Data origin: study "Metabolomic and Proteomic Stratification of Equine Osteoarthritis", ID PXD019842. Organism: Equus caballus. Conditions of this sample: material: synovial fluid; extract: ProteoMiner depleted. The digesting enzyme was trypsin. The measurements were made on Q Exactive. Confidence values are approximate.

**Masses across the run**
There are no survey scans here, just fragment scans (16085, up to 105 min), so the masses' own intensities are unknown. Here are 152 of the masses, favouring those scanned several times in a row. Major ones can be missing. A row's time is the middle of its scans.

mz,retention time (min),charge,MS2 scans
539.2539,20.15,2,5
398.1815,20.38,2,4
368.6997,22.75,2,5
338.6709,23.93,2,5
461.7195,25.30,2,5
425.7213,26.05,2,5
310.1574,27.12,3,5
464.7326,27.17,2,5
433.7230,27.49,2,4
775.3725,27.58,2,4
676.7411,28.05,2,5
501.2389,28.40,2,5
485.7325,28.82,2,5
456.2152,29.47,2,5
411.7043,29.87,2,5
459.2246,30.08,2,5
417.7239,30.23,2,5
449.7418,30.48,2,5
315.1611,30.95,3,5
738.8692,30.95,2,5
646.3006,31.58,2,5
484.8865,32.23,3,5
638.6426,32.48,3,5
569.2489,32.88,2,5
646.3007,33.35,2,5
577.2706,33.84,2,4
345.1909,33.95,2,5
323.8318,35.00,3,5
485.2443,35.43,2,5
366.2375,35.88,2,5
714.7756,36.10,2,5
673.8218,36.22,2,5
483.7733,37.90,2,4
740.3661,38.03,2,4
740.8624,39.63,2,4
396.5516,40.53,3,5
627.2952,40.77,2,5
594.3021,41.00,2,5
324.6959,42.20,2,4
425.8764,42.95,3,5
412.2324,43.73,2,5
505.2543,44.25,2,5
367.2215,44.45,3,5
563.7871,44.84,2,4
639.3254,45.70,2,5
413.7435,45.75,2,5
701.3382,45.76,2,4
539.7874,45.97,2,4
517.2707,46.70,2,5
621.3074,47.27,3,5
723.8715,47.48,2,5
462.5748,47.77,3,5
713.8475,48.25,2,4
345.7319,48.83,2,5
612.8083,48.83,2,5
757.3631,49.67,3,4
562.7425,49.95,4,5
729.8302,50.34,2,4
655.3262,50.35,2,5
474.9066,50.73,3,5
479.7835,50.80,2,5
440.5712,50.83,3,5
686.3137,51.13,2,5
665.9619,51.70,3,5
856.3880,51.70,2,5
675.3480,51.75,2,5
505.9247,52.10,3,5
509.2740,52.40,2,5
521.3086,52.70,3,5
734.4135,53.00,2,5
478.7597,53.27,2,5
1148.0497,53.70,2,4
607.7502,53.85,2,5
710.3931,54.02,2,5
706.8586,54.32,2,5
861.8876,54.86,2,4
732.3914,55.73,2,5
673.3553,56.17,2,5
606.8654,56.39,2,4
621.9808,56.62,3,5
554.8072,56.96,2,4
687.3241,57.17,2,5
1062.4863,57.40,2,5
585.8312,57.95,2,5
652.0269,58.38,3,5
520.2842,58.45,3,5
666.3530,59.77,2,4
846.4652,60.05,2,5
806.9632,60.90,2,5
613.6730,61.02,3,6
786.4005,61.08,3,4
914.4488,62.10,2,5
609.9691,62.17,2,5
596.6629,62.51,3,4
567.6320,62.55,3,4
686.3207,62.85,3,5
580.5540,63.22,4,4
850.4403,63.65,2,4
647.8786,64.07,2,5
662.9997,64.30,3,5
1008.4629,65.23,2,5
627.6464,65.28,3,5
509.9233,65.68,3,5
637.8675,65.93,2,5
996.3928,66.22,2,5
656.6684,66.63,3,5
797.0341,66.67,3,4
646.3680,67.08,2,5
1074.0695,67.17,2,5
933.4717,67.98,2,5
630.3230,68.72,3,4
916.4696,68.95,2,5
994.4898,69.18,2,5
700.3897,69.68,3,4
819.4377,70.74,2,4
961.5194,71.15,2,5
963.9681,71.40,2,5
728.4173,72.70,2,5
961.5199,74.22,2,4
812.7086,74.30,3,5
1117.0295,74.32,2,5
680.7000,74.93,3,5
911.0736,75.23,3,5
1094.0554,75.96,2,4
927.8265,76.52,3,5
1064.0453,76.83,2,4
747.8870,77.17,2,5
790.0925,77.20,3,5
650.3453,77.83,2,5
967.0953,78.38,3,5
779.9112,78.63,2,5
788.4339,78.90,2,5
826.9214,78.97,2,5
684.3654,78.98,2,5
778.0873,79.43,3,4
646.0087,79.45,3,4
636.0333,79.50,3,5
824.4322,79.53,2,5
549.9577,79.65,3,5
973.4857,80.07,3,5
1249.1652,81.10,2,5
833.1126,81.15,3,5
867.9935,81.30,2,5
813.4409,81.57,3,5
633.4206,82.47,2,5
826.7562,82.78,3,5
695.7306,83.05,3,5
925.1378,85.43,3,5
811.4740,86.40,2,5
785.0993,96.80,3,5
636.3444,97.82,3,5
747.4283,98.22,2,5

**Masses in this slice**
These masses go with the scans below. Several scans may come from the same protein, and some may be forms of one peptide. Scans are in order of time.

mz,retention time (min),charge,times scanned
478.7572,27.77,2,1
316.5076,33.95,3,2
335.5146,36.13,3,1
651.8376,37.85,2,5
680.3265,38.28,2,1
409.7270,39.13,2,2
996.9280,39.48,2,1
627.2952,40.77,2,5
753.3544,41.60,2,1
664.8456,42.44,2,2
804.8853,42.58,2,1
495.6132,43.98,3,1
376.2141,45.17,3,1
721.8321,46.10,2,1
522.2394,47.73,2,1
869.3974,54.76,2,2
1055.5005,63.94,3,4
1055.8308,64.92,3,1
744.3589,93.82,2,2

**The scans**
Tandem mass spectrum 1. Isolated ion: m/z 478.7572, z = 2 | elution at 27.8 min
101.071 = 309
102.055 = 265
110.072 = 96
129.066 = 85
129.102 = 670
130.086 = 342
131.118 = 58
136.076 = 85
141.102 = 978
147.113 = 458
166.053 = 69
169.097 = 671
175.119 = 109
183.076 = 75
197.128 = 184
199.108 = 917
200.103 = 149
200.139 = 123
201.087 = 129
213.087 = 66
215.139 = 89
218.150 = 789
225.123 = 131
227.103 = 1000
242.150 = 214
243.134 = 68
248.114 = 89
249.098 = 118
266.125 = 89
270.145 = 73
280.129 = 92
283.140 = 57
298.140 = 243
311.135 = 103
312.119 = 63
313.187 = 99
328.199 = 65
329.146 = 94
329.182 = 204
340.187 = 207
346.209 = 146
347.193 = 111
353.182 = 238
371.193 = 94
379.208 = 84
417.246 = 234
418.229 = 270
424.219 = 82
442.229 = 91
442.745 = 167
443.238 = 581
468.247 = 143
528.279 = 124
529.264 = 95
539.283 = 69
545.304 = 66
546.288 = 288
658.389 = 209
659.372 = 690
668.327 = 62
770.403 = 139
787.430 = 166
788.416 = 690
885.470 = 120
Sequence: APELQAQ[Deamidated]AK
Certainty: uncertain, 60%
Other candidates: APELQ[Deamidated]AQAK [outside chance, 30%]
These differ only in where the modification sits.
Protein: Apolipoprotein A-II (APOA2, P83704)
Ions assigned (first sequence): 101.071 is imm. Q; 102.055 is imm. E; 129.102 is y1-H2O+; 130.086 is y1-NH3+; 141.102 is a2+; 147.113 is y1+; 169.097 is b2+; 199.108 is internal PE-CO; 200.103 is internal QA; 200.139 is y2-H2O+; 201.087 is internal AQ[Deamidated]; 215.139 is internal EL-CO; 218.150 is y2+; 225.123 is internal EL-H2O; 227.103 is internal PE; 242.150 is internal LQ; 243.134 is internal EL; 270.145 is a3+; 280.129 is b3-H2O+; 298.140 is b3+; 313.187 is internal LQA; 329.146 is internal QAQ[Deamidated]; 329.182 is y3-H2O+; 340.187 is internal PEL; 347.193 is y3+; 353.182 is internal ELQ-H2O; 371.193 is internal ELQ; 418.229 is y4+; 442.229 is internal ELQA; 443.238 is y8++; 468.247 is internal PELQ; 529.264 is y5-NH3+; 539.283 is b5+; 546.288 is y5+; 659.372 is y6+; 668.327 is internal PELQAQ[Deamidated]; 770.403 is y7-H2O+; 788.416 is y7+; 885.470 is y8+

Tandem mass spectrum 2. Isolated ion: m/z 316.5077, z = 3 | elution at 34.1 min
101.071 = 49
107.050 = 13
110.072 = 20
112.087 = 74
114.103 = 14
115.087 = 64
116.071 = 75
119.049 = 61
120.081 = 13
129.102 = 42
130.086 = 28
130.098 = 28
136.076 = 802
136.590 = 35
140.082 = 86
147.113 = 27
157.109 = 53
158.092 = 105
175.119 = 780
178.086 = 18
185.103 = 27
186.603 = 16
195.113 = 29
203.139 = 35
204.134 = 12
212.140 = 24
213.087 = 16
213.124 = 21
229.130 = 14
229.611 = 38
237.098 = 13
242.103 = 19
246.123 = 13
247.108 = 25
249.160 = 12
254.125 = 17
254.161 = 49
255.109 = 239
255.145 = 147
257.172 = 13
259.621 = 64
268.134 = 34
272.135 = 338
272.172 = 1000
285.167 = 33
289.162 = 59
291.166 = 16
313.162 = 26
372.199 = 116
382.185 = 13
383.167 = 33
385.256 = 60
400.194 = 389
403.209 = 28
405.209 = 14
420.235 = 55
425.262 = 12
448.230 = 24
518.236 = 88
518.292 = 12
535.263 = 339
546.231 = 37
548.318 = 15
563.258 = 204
Sequence: DRQYLPR
Certainty: secure, 99%
Other candidates: none in contention
Protein: Fibrinogen alpha chain (FGA, A0A3Q2HTG2)
Ions assigned: 101.071 is imm. Q; 112.087 is imm. R-NH3; 136.076 is imm. Y; 136.590 is y2++; 157.109 is y1-H2O+; 158.092 is y1-NH3+; 175.119 is y1+; 254.125 is b2-H2O+; 254.161 is y2-H2O+; 255.109 is b2-NH3+; 255.145 is y2-NH3+; 257.172 is internal RQ-CO; 272.135 is b2+; 272.172 is y2+; 285.167 is internal RQ; 372.199 is a3+; 382.185 is b3-H2O+; 383.167 is b3-NH3+; 385.256 is y3+; 400.194 is b3+; 448.230 is internal RQY; 535.263 is a4+; 546.231 is b4-NH3+; 548.318 is y4+; 563.258 is b4+

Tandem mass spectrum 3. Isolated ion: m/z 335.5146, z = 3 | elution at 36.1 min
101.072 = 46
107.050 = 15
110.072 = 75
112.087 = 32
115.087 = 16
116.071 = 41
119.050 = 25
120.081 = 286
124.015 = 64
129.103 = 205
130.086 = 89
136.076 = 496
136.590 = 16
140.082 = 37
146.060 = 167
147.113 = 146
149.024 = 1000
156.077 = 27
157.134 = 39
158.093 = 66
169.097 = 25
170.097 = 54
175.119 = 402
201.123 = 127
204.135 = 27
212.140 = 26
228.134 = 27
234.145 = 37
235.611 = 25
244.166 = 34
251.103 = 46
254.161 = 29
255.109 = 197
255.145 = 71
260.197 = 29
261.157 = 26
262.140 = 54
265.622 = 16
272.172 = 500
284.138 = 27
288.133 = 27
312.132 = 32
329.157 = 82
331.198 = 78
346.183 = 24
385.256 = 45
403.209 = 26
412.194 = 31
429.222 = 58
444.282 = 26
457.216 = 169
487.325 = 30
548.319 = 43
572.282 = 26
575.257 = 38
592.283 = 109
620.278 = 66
Relative to scan 2, this peptide measures about 57.02 Da heavier. Shared peaks include scan 2's y1+, y2+, y2++, y3+ and y4+. Moved by the same mass: scan 2's b2+ to 329.157, b3+ to 457.216, b4+ to 620.278.
Sequence: [Carbamidomethyl]-DRQYLPR
Certainty: uncertain, 60%
Other candidates: D[Carbamidomethyl]RQYLPR [outside chance, 10%]
These differ only in where the modification sits.
Protein: Fibrinogen alpha chain (FGA, A0A3Q2HTG2), if the peptide is right
Ions assigned (first sequence): 101.072 is imm. Q; 112.087 is imm. R-NH3; 136.076 is imm. Y; 136.590 is y2++; 156.077 is b2-H2O++; 158.093 is y1-NH3+; 175.119 is y1+; 254.161 is y2-H2O+; 255.145 is y2-NH3+; 272.172 is y2+; 312.132 is b2-NH3+; 329.157 is b2+; 385.256 is y3+; 429.222 is a3+; 457.216 is b3+; 548.319 is y4+; 592.283 is a4+; 620.278 is b4+

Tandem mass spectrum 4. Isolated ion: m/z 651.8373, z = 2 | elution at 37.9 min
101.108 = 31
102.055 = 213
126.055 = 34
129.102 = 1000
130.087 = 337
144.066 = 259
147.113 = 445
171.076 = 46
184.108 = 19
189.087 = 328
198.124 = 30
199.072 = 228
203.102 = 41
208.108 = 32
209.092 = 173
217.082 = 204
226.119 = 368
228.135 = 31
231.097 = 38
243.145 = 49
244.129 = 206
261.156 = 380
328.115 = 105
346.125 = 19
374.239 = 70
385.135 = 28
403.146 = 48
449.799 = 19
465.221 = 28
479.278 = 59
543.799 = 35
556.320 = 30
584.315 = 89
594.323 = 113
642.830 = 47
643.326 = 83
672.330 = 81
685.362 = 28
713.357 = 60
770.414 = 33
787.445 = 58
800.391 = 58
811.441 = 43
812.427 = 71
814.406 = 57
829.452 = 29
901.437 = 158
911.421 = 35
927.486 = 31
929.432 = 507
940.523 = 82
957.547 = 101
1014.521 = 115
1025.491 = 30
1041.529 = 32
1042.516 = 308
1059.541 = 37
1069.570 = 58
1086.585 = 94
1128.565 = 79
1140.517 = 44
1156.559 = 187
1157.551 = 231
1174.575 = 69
Sequence: DTEGLRQELNK
Certainty: secure, 99%
Other candidates: none in contention
Protein: Apolipoprotein A-I (APOA1, A0A9L0RR06)
Ions assigned: 101.108 is imm. K; 102.055 is imm. E; 129.102 is y1-H2O+; 130.087 is y1-NH3+; 147.113 is y1+; 189.087 is a2+; 199.072 is b2-H2O+; 203.102 is internal TE-CO; 217.082 is b2+; 228.135 is internal LN; 231.097 is internal TE; 243.145 is y2-H2O+; 244.129 is y2-NH3+; 261.156 is y2+; 328.115 is b3-H2O+; 346.125 is b3+; 374.239 is y3+; 385.135 is b4-H2O+; 403.146 is b4+; 465.221 is b8++; 479.278 is y8++; 543.799 is y9++; 594.323 is y10++; 642.830 is precursor-H2O++; 643.326 is precursor-NH3++; 672.330 is b6+; 770.414 is y6-NH3+; 787.445 is y6+; 800.391 is b7+; 901.437 is a8+; 911.421 is b8-H2O+; 929.432 is b8+; 940.523 is y8-NH3+; 957.547 is y8+; 1014.521 is a9+; 1025.491 is b9-NH3+; 1042.516 is b9+; 1069.570 is y9-NH3+; 1086.585 is y9+; 1128.565 is a10+; 1156.559 is b10+

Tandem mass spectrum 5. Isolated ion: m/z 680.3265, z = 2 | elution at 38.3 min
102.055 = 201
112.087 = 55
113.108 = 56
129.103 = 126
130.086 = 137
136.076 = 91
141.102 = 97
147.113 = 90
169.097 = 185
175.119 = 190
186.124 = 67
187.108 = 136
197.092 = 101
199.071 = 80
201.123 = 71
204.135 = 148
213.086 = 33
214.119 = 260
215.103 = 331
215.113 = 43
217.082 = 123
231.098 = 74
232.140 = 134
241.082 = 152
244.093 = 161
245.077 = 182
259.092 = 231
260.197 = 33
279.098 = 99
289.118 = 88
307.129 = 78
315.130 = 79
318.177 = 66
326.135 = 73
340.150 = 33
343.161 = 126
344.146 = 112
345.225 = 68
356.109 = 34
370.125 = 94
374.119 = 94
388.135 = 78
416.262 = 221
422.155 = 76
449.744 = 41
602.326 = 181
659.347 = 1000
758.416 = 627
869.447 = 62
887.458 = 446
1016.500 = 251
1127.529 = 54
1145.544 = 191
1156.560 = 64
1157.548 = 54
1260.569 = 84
Sequence: VN[Deamidated]EEEVGGEALGR
Certainty: secure, 98%
Other candidates: none in contention
Protein: Hemoglobin subunit beta (HBB, P02062) (or a close relative)
Ions assigned: 102.055 is imm. E; 112.087 is imm. R-NH3; 175.119 is y1+; 187.108 is a2+; 197.092 is b2-H2O+; 214.119 is internal VGG; 215.103 is b2+; 215.113 is y2-NH3+; 217.082 is internal N[Deamidated]E-CO; 231.098 is internal EE-CO; 232.140 is y2+; 241.082 is internal EE-H2O; 244.093 is internal GGE; 245.077 is internal N[Deamidated]E; 259.092 is internal EE; 315.130 is internal GGEA; 326.135 is b3-H2O+; 343.161 is internal EVGG; 344.146 is b3+; 345.225 is y3+; 356.109 is internal N[Deamidated]EE-H2O; 370.125 is internal EEE-H2O; 374.119 is internal N[Deamidated]EE; 388.135 is internal EEE; 416.262 is y4+; 602.326 is y6+; 659.347 is y7+; 758.416 is y8+; 869.447 is y9-H2O+; 887.458 is y9+; 1016.500 is y10+; 1127.529 is y11-H2O+; 1145.544 is y11+; 1260.569 is y12+

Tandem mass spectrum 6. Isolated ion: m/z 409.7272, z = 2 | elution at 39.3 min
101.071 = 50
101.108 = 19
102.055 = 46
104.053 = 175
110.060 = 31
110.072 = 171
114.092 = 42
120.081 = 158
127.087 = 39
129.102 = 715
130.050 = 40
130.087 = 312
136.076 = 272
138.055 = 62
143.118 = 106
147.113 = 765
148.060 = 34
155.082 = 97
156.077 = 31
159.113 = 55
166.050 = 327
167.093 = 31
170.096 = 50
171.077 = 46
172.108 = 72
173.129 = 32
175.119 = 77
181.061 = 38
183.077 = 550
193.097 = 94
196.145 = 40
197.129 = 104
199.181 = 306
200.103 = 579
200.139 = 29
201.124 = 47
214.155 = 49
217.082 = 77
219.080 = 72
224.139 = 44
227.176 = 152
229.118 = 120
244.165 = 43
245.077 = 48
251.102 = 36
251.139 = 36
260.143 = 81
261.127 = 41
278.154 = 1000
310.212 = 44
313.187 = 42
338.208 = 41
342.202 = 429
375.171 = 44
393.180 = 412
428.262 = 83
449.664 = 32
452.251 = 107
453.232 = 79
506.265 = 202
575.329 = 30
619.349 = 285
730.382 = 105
Sequence: AQLIDMK
Certainty: secure, 99%
Other candidates: none in contention
Protein: Fibrinogen alpha chain (FGA, A0A3Q2HTG2)
Ions assigned: 101.071 is imm. Q; 101.108 is imm. K; 104.053 is imm. M; 129.102 is y1-H2O+; 130.087 is y1-NH3+; 147.113 is y1+; 172.108 is a2+; 183.077 is b2-NH3+; 199.181 is internal LI-CO; 200.103 is b2+; 201.124 is internal ID-CO; 227.176 is internal LI; 229.118 is internal ID; 260.143 is y2-H2O+; 261.127 is y2-NH3+; 278.154 is y2+; 313.187 is b3+; 342.202 is internal LID; 375.171 is y3-H2O+; 393.180 is y3+; 506.265 is y4+; 619.349 is y5+; 730.382 is y6-NH3+

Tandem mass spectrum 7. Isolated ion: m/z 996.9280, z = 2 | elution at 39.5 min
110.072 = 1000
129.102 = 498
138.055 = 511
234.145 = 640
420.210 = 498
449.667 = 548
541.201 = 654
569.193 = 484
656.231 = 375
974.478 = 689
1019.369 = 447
Sequence: DDSNHSFTDPESLQGESK
Certainty: probable, 90%
Other candidates: none in contention
Protein: Serpin family G member 1 (SERPING1, F7CZW9)
Ions assigned: 110.072 is imm. H; 129.102 is y1-H2O+; 234.145 is y2+; 420.210 is y4+; 541.201 is a5+; 569.193 is b5+; 656.231 is b6+; 974.478 is y9+; 1019.369 is b9+

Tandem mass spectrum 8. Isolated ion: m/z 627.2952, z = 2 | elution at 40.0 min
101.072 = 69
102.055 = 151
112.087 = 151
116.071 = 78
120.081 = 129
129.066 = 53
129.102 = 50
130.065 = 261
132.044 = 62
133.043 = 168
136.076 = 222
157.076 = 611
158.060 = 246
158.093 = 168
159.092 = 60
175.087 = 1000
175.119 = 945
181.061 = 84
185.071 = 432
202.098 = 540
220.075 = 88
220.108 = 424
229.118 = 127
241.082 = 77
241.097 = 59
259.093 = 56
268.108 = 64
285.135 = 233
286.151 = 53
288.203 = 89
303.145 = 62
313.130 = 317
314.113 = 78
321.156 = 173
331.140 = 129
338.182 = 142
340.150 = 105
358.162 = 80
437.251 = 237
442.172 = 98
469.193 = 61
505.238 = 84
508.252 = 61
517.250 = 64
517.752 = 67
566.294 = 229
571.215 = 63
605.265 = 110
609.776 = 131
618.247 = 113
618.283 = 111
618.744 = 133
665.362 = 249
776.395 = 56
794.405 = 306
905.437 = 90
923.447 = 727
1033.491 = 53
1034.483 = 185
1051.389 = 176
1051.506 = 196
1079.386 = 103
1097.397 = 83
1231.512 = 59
Sequence: W[Oxidation]QEEVEVYR
Certainty: probable, 90%
Other candidates: none in contention
Protein: Apolipoprotein A-I (APOA1, A0A9L0RR06)
Ions assigned: 101.072 is imm. Q; 102.055 is imm. E; 112.087 is imm. R-NH3; 136.076 is imm. Y; 158.093 is y1-NH3+; 159.092 is imm. W; 175.087 is a1+; 175.119 is y1+; 229.118 is internal EV; 241.082 is internal EE-H2O; 259.093 is internal EE; 303.145 is a2+; 313.130 is b2-H2O+; 314.113 is b2-NH3+; 321.156 is y2-NH3+; 331.140 is b2+; 338.182 is y2+; 340.150 is internal EEV-H2O; 358.162 is internal EEV; 437.251 is y3+; 442.172 is b3-H2O+; 517.250 is y8-H2O++; 517.752 is y8-H2O++ isotope; 566.294 is y4+; 571.215 is b4-H2O+; 618.283 is precursor-H2O++; 665.362 is y5+; 776.395 is y6-H2O+; 794.405 is y6+; 905.437 is y7-H2O+; 923.447 is y7+; 1033.491 is y8-H2O+; 1034.483 is y8-NH3+; 1051.506 is y8+

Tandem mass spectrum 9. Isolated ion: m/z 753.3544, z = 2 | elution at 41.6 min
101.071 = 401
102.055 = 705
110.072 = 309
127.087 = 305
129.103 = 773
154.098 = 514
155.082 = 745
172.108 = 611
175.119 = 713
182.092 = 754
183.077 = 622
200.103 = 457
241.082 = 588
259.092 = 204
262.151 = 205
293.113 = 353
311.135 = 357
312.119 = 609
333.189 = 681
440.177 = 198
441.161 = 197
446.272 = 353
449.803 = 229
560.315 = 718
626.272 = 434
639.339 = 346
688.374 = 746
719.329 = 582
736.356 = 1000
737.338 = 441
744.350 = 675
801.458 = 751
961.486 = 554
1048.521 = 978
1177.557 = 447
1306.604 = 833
Sequence: QAEESC[Carbamidomethyl]LQNLASR
Certainty: secure, 99%
Other candidates: none in contention
Protein: Apolipoprotein A-II (APOA2, P83704)
Ions assigned: 101.071 is a1+; 102.055 is imm. E; 172.108 is a2+; 175.119 is y1+; 182.092 is b2-H2O+; 183.077 is b2-NH3+; 200.103 is b2+; 241.082 is internal EE-H2O; 259.092 is internal EE; 262.151 is y2+; 311.135 is b3-H2O+; 312.119 is b3-NH3+; 333.189 is y3+; 440.177 is b4-H2O+; 441.161 is b4-NH3+; 446.272 is y4+; 560.315 is y5+; 688.374 is y6+; 744.350 is precursor-H2O++; 801.458 is y7+; 961.486 is y8+; 1048.521 is y9+; 1177.557 is y10+; 1306.604 is y11+

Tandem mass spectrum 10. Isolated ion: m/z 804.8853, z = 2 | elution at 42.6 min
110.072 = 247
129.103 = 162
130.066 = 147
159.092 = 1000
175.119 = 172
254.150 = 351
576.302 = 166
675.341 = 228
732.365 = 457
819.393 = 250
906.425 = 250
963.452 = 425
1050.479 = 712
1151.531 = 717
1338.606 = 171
Sequence: ASIWTSGSSGPGSASTR
Certainty: secure, 99%
Other candidates: none in contention
Protein: Fibrinogen alpha chain (FGA, A0A3Q2HTG2)
Ions assigned: 159.092 is imm. W; 175.119 is y1+; 254.150 is b3-H2O+; 675.341 is y7+; 732.365 is y8+; 819.393 is y9+; 906.425 is y10+; 963.452 is y11+; 1050.479 is y12+; 1151.531 is y13+

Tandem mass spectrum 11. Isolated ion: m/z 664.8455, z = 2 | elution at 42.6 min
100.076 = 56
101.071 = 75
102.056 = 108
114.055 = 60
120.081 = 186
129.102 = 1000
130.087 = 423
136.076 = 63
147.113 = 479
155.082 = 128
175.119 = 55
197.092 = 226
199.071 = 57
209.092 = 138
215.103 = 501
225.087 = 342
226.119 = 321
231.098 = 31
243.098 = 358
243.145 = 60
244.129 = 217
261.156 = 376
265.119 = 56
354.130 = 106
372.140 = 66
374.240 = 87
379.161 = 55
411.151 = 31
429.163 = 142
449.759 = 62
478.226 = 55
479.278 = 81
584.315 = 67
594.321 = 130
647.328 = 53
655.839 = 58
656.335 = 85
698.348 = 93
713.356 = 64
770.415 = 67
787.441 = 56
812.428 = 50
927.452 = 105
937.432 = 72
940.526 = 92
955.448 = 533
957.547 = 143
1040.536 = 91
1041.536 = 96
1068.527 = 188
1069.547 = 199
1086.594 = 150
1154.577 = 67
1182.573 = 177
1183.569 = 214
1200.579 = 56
Compared with scan 4, this peptide measures about 26.02 Da heavier. Shared peaks include that scan's y1+, y2+, y3+, y6+, y8+, y8++, y9+ and y10++. Moved by the same mass: scan 4's b2+ to 243.098, b3+ to 372.140, b4+ to 429.163, b6+ to 698.348, b8+ to 955.448.
Sequence: [Delta:H(2)C(2)]-DTEGLRQELNK
Certainty: probable, 85%
Other candidates: none in contention
Protein: Apolipoprotein A-I (APOA1, A0A9L0RR06)
Ions assigned: 101.071 is imm. Q; 102.056 is imm. E; 114.055 is a1+; 129.102 is y1-H2O+; 130.087 is y1-NH3+; 147.113 is y1+; 215.103 is a2+; 225.087 is b2-H2O+; 231.098 is internal TE; 243.098 is b2+; 243.145 is y2-H2O+; 244.129 is y2-NH3+; 261.156 is y2+; 354.130 is b3-H2O+; 372.140 is b3+; 374.240 is y3+; 411.151 is b4-H2O+; 429.163 is b4+; 478.226 is b8++; 479.278 is y8++; 594.321 is y10++; 655.839 is precursor-H2O++; 656.335 is precursor-NH3++; 698.348 is b6+; 770.415 is y6-NH3+; 787.441 is y6+; 927.452 is a8+; 937.432 is b8-H2O+; 940.526 is y8-NH3+; 955.448 is b8+; 957.547 is y8+; 1040.536 is a9+; 1041.536 is a9+ isotope; 1068.527 is b9+; 1086.594 is y9+; 1154.577 is a10+; 1182.573 is b10+; 1183.569 is b10+ isotope

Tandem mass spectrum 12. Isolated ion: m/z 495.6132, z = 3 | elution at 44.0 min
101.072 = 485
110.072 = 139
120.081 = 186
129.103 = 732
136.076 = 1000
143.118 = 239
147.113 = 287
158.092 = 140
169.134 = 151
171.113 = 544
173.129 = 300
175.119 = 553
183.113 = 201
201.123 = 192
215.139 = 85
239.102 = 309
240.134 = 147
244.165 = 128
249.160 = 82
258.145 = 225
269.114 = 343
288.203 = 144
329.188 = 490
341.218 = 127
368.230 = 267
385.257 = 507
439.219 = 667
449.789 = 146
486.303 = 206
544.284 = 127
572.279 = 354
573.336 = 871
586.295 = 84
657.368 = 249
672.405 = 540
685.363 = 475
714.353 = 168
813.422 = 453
Sequence: VNRDSLQVSTPLR
Certainty: secure, 99%
Other candidates: none in contention
Protein: Vitamin K-dependent protein S (PROS1, A0A3Q2HAN3)
Ions assigned: 101.072 is imm. Q; 158.092 is y1-NH3+; 175.119 is y1+; 288.203 is y2+; 341.218 is internal LQV; 368.230 is y3-NH3+; 385.257 is y3+; 486.303 is y4+; 544.284 is a5+; 572.279 is b5+; 573.336 is y5+; 657.368 is a6+; 672.405 is y6+; 685.363 is b6+; 813.422 is b7+

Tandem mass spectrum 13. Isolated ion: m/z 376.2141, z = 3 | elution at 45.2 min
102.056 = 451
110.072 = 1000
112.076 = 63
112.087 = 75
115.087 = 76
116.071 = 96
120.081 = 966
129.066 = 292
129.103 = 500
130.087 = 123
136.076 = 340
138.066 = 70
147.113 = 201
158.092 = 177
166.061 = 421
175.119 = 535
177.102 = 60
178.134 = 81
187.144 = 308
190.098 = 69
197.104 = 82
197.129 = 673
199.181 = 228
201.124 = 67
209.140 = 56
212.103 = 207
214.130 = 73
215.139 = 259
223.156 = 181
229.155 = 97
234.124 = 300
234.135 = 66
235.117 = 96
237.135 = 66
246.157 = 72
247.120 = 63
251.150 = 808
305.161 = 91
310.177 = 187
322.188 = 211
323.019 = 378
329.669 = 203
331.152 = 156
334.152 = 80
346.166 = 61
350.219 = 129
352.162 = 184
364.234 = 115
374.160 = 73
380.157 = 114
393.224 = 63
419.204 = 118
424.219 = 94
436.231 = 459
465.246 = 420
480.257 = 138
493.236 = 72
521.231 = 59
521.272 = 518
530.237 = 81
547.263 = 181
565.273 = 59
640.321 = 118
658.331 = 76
Sequence: EIIIHPNYK
Certainty: secure, 99%
Other candidates: none in contention
Protein: Kallikrein B1 (KLKB1, A0A9L0S4R5)
Ions assigned: 102.056 is a1+; 110.072 is imm. H; 129.103 is y1-H2O+; 130.087 is y1-NH3+; 136.076 is imm. Y; 147.113 is y1+; 215.139 is a2+; 310.177 is y2+; 329.669 is y5++; 364.234 is internal IIH; 424.219 is y3+; 521.272 is y4+; 658.331 is y5+
Probable co-eluting peptide: LHVDPENFR [z=3] - 175.119 is y1+; 251.150 is b2+; 322.188 is y2+; 350.219 is b3+; 436.231 is y3+; 465.246 is b4+; 565.273 is y4+

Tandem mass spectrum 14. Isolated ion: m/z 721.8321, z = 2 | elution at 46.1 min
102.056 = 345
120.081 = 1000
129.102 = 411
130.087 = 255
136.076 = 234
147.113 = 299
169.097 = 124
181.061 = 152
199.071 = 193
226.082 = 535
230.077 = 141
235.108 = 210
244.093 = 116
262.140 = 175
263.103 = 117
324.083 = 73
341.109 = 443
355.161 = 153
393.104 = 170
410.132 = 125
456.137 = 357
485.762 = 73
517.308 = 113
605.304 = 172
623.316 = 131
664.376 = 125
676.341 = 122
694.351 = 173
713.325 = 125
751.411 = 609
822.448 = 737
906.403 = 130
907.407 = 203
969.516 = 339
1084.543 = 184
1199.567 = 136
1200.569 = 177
Sequence: ENDDFASFRVDK
Certainty: secure, 99%
Other candidates: none in contention
Protein: Histidine-rich glycoprotein (hrg, A0A915VF08)
Ions assigned: 102.056 is a1+; 120.081 is imm. F; 129.102 is y1-H2O+; 130.087 is y1-NH3+; 147.113 is y1+; 226.082 is b2-H2O+; 230.077 is internal ND; 235.108 is internal SF; 244.093 is b2+; 262.140 is y2+; 263.103 is internal DF; 341.109 is b3-H2O+; 456.137 is b4-H2O+; 517.308 is y4+; 664.376 is y5+; 713.325 is precursor-NH3++; 751.411 is y6+; 822.448 is y7+; 969.516 is y8+; 1084.543 is y9+; 1199.567 is y10+; 1200.569 is y10+ isotope

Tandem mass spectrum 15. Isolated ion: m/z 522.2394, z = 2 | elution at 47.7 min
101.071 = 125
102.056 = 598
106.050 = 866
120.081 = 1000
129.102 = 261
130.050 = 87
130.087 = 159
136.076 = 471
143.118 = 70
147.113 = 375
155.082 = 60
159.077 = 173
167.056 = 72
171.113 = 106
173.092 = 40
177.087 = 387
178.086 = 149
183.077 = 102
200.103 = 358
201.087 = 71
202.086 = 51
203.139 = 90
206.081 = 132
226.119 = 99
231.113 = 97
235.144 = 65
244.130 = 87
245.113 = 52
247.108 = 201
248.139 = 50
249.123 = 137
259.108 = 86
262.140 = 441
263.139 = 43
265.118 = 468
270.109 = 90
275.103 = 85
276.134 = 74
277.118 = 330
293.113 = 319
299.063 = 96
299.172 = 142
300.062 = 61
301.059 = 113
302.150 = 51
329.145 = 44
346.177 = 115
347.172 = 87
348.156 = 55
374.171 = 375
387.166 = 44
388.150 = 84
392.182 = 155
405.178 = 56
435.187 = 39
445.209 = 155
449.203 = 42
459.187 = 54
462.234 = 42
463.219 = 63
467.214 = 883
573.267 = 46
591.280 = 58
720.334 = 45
Sequence: EYVAQFEAS
Certainty: secure, 99%
Other candidates: none in contention
Protein: Apolipoprotein A-I (APOA1, A0A9L0RR06)
Ions assigned: 101.071 is imm. Q; 102.056 is a1+; 106.050 is y1+; 120.081 is imm. F; 136.076 is imm. Y; 143.118 is internal VA-CO; 159.077 is y2-H2O+; 171.113 is internal VA; 173.092 is internal EA-CO; 177.087 is y2+; 183.077 is internal EA-H2O; 200.103 is internal AQ; 201.087 is internal EA; 235.144 is internal YV-CO; 248.139 is internal QF-CO; 249.123 is internal FE-CO; 259.108 is internal FE-H2O; 263.139 is internal YV; 265.118 is a2+; 275.103 is b2-H2O+; 276.134 is internal QF; 277.118 is internal FE; 293.113 is b2+; 299.172 is internal VAQ; 347.172 is internal AQF; 348.156 is internal FEA; 374.171 is b3-H2O+; 387.166 is internal QFE-H2O; 392.182 is b3+; 405.178 is internal QFE; 435.187 is y4-H2O+; 445.209 is b4-H2O+; 462.234 is internal YVAQ; 463.219 is b4+; 573.267 is b5-H2O+; 591.280 is b5+; 720.334 is b6-H2O+

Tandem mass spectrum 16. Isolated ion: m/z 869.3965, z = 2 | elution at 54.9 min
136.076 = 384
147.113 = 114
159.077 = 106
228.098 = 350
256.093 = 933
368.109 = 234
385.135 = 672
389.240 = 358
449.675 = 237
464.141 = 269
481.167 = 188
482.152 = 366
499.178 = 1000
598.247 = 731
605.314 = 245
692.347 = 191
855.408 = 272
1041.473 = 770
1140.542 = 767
Sequence: [Delta:H(2)C(2)]-DNENVVGEYSSELEK
Certainty: favoured, 70%
Other candidates: none in contention
Protein: Fibrinogen beta chain (FGB, F6PH38), if the peptide is right
Ions assigned: 136.076 is imm. Y; 147.113 is y1+; 228.098 is a2+; 256.093 is b2+; 368.109 is b3-NH3+; 385.135 is b3+; 389.240 is y3+; 481.167 is b4-H2O+; 482.152 is b4-NH3+; 499.178 is b4+; 598.247 is b5+; 605.314 is y5+; 692.347 is y6+; 855.408 is y7+; 1041.473 is y9+; 1140.542 is y10+

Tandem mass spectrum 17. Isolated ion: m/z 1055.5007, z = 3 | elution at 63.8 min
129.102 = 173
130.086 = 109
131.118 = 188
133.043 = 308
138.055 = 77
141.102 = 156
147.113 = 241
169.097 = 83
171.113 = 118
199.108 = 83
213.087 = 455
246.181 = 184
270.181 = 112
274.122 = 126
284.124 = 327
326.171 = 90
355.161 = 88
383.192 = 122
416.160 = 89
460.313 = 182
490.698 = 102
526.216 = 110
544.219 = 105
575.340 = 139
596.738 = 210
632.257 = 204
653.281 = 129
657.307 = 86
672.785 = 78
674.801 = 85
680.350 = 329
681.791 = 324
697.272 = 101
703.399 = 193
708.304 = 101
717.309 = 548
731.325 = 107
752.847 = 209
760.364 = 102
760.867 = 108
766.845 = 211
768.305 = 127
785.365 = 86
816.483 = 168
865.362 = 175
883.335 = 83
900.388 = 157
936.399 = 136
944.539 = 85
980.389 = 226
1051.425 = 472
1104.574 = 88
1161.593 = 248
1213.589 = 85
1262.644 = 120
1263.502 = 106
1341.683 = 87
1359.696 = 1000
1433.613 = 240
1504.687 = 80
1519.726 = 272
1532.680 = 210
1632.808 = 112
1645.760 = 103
Sequence: APDAGGC[Carbamidomethyl]VHADPDLGVLC[Carbamidomethyl]PTGC[Carbamidomethyl]QLQDTLVK
Certainty: secure, 99%
Other candidates: none in contention
Protein: Fibrinogen beta chain (FGB, F6PH38)
Ions assigned: 129.102 is y1-H2O+; 130.086 is y1-NH3+; 133.043 is imm. C(cam); 141.102 is a2+; 147.113 is y1+; 169.097 is b2+; 171.113 is internal LG; 199.108 is internal PT; 213.087 is internal PD; 246.181 is y2+; 270.181 is internal LGV; 274.122 is internal LC[Carbamidomethyl]; 284.124 is b3+; 326.171 is internal PDL; 355.161 is b4+; 383.192 is internal PDLG; 416.160 is internal C[Carbamidomethyl]PTG; 460.313 is y4+; 526.216 is b11++; 544.219 is internal PTGC[Carbamidomethyl]Q; 575.340 is y5+; 632.257 is b13++; 657.307 is internal PTGC[Carbamidomethyl]QL; 680.350 is y12++; 703.399 is y6+; 708.304 is b15-H2O++; 717.309 is b15++; 760.364 is y13++; 760.867 is y13++ isotope; 766.845 is b16++; 816.483 is y7+; 865.362 is b9+; 936.399 is b10+; 944.539 is y8+; 1051.425 is b11+; 1104.574 is y9+; 1161.593 is y10+; 1262.644 is y11+; 1263.502 is b13+; 1341.683 is y12-H2O+; 1359.696 is y12+; 1433.613 is b15+; 1504.687 is a16+; 1519.726 is y13+; 1532.680 is b16+; 1632.808 is y14+; 1645.760 is b17+

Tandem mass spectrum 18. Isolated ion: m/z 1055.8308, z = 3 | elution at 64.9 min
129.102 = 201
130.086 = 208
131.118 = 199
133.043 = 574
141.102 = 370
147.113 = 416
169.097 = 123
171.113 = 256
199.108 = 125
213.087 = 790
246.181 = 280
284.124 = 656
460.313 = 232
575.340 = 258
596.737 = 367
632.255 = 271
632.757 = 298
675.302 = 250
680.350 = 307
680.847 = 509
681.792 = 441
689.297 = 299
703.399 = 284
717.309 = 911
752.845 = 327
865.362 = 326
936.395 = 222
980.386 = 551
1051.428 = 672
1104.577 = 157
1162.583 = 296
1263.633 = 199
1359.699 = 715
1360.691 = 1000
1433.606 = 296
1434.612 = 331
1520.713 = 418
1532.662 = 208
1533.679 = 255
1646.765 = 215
Compared with scan 17, this peptide measures about 0.99 Da heavier. The peaks in common include that scan's b13++, b15+, b15++, y1+, y2+, y4+, y5+ and y6+. Shifted by that mass, divided by the ion's charge: that scan's y10+ to 1162.583, y11+ to 1263.633, y12+ to 1360.691, y12++ to 680.847, y13+ to 1520.713.
Sequence: APDAGGC[Carbamidomethyl]VHADPDLGVLC[Carbamidomethyl]PTGC[Carbamidomethyl]Q[Deamidated]LQDTLVK
Certainty: favoured, 80%
Other candidates: none in contention
Protein: Fibrinogen beta chain (FGB, F6PH38), if the peptide is right
Ions assigned: 129.102 is y1-H2O+; 130.086 is y1-NH3+; 133.043 is imm. C(cam); 141.102 is a2+; 147.113 is y1+; 169.097 is b2+; 171.113 is internal LG; 199.108 is internal PT; 213.087 is internal PD; 246.181 is y2+; 284.124 is b3+; 460.313 is y4+; 575.340 is y5+; 632.255 is b13++; 632.757 is b13++ isotope; 680.847 is y12++; 703.399 is y6+; 717.309 is b15++; 865.362 is b9+; 936.395 is b10+; 1051.428 is b11+; 1162.583 is y10+; 1263.633 is y11+; 1360.691 is y12+; 1433.606 is b15+; 1434.612 is b15+ isotope; 1520.713 is y13+

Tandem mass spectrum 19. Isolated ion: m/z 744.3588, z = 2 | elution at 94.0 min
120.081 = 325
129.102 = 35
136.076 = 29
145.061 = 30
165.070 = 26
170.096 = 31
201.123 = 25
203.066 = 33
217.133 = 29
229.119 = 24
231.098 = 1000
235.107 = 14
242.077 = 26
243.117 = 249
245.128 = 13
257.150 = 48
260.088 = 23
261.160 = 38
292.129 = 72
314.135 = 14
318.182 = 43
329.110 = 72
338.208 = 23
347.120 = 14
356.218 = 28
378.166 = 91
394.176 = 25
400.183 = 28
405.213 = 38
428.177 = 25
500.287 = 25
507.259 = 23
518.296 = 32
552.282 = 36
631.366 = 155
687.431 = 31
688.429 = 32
Sequence: GSDSVFSGFLLFPD
Certainty: probable, 90%
Other candidates: none in contention
Protein: Adiponectin B (ADIB, A0A3B0ITF5)
Ions assigned: 120.081 is imm. F; 145.061 is b2+; 203.066 is internal SD; 217.133 is internal FP-CO; 231.098 is y2+; 235.107 is internal FS; 242.077 is b3-H2O+; 245.128 is internal FP; 260.088 is b3+; 261.160 is internal FL; 292.129 is internal FSG; 318.182 is internal GFL; 329.110 is b4-H2O+; 347.120 is b4+; 378.166 is y3+; 405.213 is internal SGFL; 428.177 is b5-H2O+

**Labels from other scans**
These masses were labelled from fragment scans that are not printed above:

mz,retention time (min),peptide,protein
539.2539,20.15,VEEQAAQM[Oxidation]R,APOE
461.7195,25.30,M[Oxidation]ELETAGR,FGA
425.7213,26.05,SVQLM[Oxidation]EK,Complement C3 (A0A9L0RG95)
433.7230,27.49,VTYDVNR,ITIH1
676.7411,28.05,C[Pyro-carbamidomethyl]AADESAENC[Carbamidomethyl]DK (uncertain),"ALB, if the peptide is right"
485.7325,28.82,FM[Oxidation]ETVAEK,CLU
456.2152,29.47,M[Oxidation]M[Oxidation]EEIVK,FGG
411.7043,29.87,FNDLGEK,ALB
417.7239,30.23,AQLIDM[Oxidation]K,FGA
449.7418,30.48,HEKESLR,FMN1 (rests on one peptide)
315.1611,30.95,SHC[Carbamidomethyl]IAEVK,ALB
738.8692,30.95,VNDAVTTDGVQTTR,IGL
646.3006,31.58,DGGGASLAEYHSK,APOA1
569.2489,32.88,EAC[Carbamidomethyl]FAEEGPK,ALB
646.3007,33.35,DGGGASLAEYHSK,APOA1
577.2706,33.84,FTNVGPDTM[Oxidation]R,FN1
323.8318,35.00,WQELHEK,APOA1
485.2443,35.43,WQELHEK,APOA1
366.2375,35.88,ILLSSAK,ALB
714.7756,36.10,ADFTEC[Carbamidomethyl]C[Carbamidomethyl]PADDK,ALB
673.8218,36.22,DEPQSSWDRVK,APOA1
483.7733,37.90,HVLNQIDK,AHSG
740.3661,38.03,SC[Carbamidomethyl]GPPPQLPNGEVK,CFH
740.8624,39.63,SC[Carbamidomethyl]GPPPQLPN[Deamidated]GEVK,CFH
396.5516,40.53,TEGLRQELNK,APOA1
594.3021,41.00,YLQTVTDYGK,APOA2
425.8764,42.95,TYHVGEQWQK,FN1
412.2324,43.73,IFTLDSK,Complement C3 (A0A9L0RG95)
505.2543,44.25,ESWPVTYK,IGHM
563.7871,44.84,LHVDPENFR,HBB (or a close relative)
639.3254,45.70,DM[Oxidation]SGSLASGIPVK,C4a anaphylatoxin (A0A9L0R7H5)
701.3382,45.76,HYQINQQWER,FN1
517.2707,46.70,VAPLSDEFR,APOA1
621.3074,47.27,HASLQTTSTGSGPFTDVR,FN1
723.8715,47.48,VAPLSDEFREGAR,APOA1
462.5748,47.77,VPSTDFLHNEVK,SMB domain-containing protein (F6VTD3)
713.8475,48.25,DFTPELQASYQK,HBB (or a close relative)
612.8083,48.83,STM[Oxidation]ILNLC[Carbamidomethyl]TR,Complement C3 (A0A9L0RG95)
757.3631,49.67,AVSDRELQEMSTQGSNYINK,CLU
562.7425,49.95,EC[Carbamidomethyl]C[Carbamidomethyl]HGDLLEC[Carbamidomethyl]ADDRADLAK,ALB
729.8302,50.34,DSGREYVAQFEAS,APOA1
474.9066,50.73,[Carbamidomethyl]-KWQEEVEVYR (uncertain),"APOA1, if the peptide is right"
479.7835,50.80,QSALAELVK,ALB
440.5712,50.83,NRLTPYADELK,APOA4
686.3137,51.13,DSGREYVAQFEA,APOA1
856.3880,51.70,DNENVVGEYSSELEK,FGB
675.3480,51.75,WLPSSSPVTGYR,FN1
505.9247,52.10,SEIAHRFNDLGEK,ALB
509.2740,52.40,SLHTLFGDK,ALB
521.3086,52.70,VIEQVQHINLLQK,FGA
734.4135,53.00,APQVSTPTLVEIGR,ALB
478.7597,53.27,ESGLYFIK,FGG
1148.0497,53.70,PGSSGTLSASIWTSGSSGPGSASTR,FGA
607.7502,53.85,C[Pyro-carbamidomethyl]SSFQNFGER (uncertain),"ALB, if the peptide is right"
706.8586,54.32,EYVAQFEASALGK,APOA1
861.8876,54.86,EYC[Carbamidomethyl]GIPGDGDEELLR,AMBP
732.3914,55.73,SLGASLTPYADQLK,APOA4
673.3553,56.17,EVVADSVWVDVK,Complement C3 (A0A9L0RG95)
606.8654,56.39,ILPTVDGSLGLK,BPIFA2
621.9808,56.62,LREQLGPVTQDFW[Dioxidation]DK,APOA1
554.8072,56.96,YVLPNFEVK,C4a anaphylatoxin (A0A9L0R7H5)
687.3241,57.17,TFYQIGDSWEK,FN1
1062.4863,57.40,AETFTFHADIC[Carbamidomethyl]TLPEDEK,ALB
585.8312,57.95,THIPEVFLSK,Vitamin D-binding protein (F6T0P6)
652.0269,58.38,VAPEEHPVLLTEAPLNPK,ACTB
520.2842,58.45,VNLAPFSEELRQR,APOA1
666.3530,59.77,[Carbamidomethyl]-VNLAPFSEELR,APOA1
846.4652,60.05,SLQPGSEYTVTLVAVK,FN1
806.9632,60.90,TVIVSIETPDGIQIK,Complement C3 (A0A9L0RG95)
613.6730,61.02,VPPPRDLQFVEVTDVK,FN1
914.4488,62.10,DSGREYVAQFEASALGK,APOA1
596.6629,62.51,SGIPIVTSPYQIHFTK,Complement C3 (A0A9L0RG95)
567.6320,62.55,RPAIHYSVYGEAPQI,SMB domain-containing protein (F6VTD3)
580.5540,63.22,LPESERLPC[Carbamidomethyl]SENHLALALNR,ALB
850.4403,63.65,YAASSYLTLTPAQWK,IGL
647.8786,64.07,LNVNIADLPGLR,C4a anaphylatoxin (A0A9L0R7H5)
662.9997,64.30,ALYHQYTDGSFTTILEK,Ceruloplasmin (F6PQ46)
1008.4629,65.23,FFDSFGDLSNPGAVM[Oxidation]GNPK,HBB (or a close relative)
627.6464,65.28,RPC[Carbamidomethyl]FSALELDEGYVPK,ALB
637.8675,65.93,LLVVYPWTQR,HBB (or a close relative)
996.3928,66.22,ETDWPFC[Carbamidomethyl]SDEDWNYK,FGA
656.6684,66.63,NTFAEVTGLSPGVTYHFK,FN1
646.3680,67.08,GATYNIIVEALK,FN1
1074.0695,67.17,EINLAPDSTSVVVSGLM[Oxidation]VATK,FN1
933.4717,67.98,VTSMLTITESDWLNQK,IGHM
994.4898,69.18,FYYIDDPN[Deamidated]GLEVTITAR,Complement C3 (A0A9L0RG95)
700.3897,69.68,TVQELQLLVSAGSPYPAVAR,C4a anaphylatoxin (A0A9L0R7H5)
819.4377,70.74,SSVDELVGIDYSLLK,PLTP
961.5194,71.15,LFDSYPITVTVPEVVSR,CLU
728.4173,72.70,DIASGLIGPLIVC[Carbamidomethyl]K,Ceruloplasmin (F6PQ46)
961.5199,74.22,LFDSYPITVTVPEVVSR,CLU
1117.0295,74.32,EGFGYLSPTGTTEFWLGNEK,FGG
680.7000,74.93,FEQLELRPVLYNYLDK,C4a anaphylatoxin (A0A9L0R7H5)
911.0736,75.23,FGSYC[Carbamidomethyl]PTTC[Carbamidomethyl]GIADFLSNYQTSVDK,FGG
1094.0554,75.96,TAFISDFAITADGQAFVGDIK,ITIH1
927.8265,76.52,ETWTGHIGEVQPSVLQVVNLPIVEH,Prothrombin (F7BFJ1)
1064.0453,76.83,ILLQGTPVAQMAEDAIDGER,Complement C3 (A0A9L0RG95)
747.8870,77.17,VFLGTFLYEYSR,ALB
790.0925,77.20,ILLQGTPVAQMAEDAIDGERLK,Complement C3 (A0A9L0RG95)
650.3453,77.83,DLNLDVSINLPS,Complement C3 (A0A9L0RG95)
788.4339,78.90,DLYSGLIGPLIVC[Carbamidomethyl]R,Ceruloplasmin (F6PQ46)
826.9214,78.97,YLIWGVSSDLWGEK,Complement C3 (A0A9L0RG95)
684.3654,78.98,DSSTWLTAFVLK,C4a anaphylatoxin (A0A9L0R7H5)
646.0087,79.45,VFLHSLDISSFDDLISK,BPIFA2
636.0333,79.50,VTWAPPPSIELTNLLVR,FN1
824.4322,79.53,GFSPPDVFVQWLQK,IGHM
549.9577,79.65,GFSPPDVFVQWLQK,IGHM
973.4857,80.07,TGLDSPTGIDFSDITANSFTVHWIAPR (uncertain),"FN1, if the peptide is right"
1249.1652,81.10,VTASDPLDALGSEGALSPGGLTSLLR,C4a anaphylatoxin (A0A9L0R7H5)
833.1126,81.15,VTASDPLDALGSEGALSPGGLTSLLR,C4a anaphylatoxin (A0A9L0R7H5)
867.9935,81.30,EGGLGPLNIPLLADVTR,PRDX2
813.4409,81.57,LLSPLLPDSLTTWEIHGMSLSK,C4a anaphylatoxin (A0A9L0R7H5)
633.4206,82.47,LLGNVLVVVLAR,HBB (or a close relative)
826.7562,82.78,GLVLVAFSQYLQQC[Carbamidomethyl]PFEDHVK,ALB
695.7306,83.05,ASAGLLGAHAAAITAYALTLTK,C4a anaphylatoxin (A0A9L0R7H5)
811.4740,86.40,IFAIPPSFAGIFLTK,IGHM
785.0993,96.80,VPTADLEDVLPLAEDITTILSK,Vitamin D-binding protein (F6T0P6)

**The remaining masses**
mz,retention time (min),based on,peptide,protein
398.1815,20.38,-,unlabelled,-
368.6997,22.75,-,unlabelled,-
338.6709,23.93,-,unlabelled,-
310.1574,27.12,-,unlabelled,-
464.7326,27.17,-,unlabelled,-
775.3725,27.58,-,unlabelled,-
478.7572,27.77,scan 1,APELQAQ[Deamidated]AK (site uncertain),APOA2
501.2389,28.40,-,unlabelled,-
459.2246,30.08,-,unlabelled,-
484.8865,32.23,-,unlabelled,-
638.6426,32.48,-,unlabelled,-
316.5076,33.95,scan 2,DRQYLPR,FGA
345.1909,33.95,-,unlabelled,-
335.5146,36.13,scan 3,[Carbamidomethyl]-DRQYLPR (uncertain),"FGA, if the peptide is right"
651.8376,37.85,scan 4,DTEGLRQELNK,APOA1
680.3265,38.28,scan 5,VN[Deamidated]EEEVGGEALGR,HBB (or a close relative)
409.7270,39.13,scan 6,AQLIDMK,FGA
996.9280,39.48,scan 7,DDSNHSFTDPESLQGESK,SERPING1
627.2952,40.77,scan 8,W[Oxidation]QEEVEVYR,APOA1
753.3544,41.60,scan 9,QAEESC[Carbamidomethyl]LQNLASR,APOA2
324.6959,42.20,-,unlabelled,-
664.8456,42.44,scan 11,[Delta:H(2)C(2)]-DTEGLRQELNK,APOA1
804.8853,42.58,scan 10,ASIWTSGSSGPGSASTR,FGA
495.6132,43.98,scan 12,VNRDSLQVSTPLR,PROS1
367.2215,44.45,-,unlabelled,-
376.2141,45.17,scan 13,EIIIHPNYK,KLKB1
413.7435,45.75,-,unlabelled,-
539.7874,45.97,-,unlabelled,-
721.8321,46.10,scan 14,ENDDFASFRVDK,hrg
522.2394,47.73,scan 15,EYVAQFEAS,APOA1
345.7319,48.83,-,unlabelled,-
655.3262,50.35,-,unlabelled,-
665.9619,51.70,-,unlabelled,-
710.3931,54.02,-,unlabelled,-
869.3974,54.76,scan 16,[Delta:H(2)C(2)]-DNENVVGEYSSELEK (uncertain),"FGB, if the peptide is right"
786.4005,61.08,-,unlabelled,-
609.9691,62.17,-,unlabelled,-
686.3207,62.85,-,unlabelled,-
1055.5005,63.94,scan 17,APDAGGC[Carbamidomethyl]VHADPDLGVLC[Carbamidomethyl]PTGC[Carbamidomethyl]QLQDTLVK,FGB
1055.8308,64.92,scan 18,APDAGGC[Carbamidomethyl]VHADPDLGVLC[Carbamidomethyl]PTGC[Carbamidomethyl]Q[Deamidated]LQDTLVK (uncertain),"FGB, if the peptide is right"
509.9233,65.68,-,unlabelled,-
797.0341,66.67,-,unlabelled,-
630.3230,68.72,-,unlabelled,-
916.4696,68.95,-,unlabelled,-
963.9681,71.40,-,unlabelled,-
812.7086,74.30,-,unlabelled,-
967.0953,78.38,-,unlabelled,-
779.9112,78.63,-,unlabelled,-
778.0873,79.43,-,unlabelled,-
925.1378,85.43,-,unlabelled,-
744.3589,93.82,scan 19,GSDSVFSGFLLFPD,ADIB
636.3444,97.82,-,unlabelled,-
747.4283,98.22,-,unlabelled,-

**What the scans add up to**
- Scans 1 and 9: 2 peptides of Apolipoprotein A-II (APOA2, P83704). These scans cover residues 1-13 and 31-39 of its 76 residues.
- Scans 2, 6 and 10: 3 peptides of Fibrinogen alpha chain (FGA, A0A3Q2HTG2). These scans cover residues 158-164, 214-220 and 395-411 of its 733 residues. Scan 3 may belong here too.
- Scans 4, 8, 11 and 15: 3 peptides of Apolipoprotein A-I (APOA1, A0A9L0RR06). These scans cover residues 51-59, 101-111 and 131-139 of its 251 residues.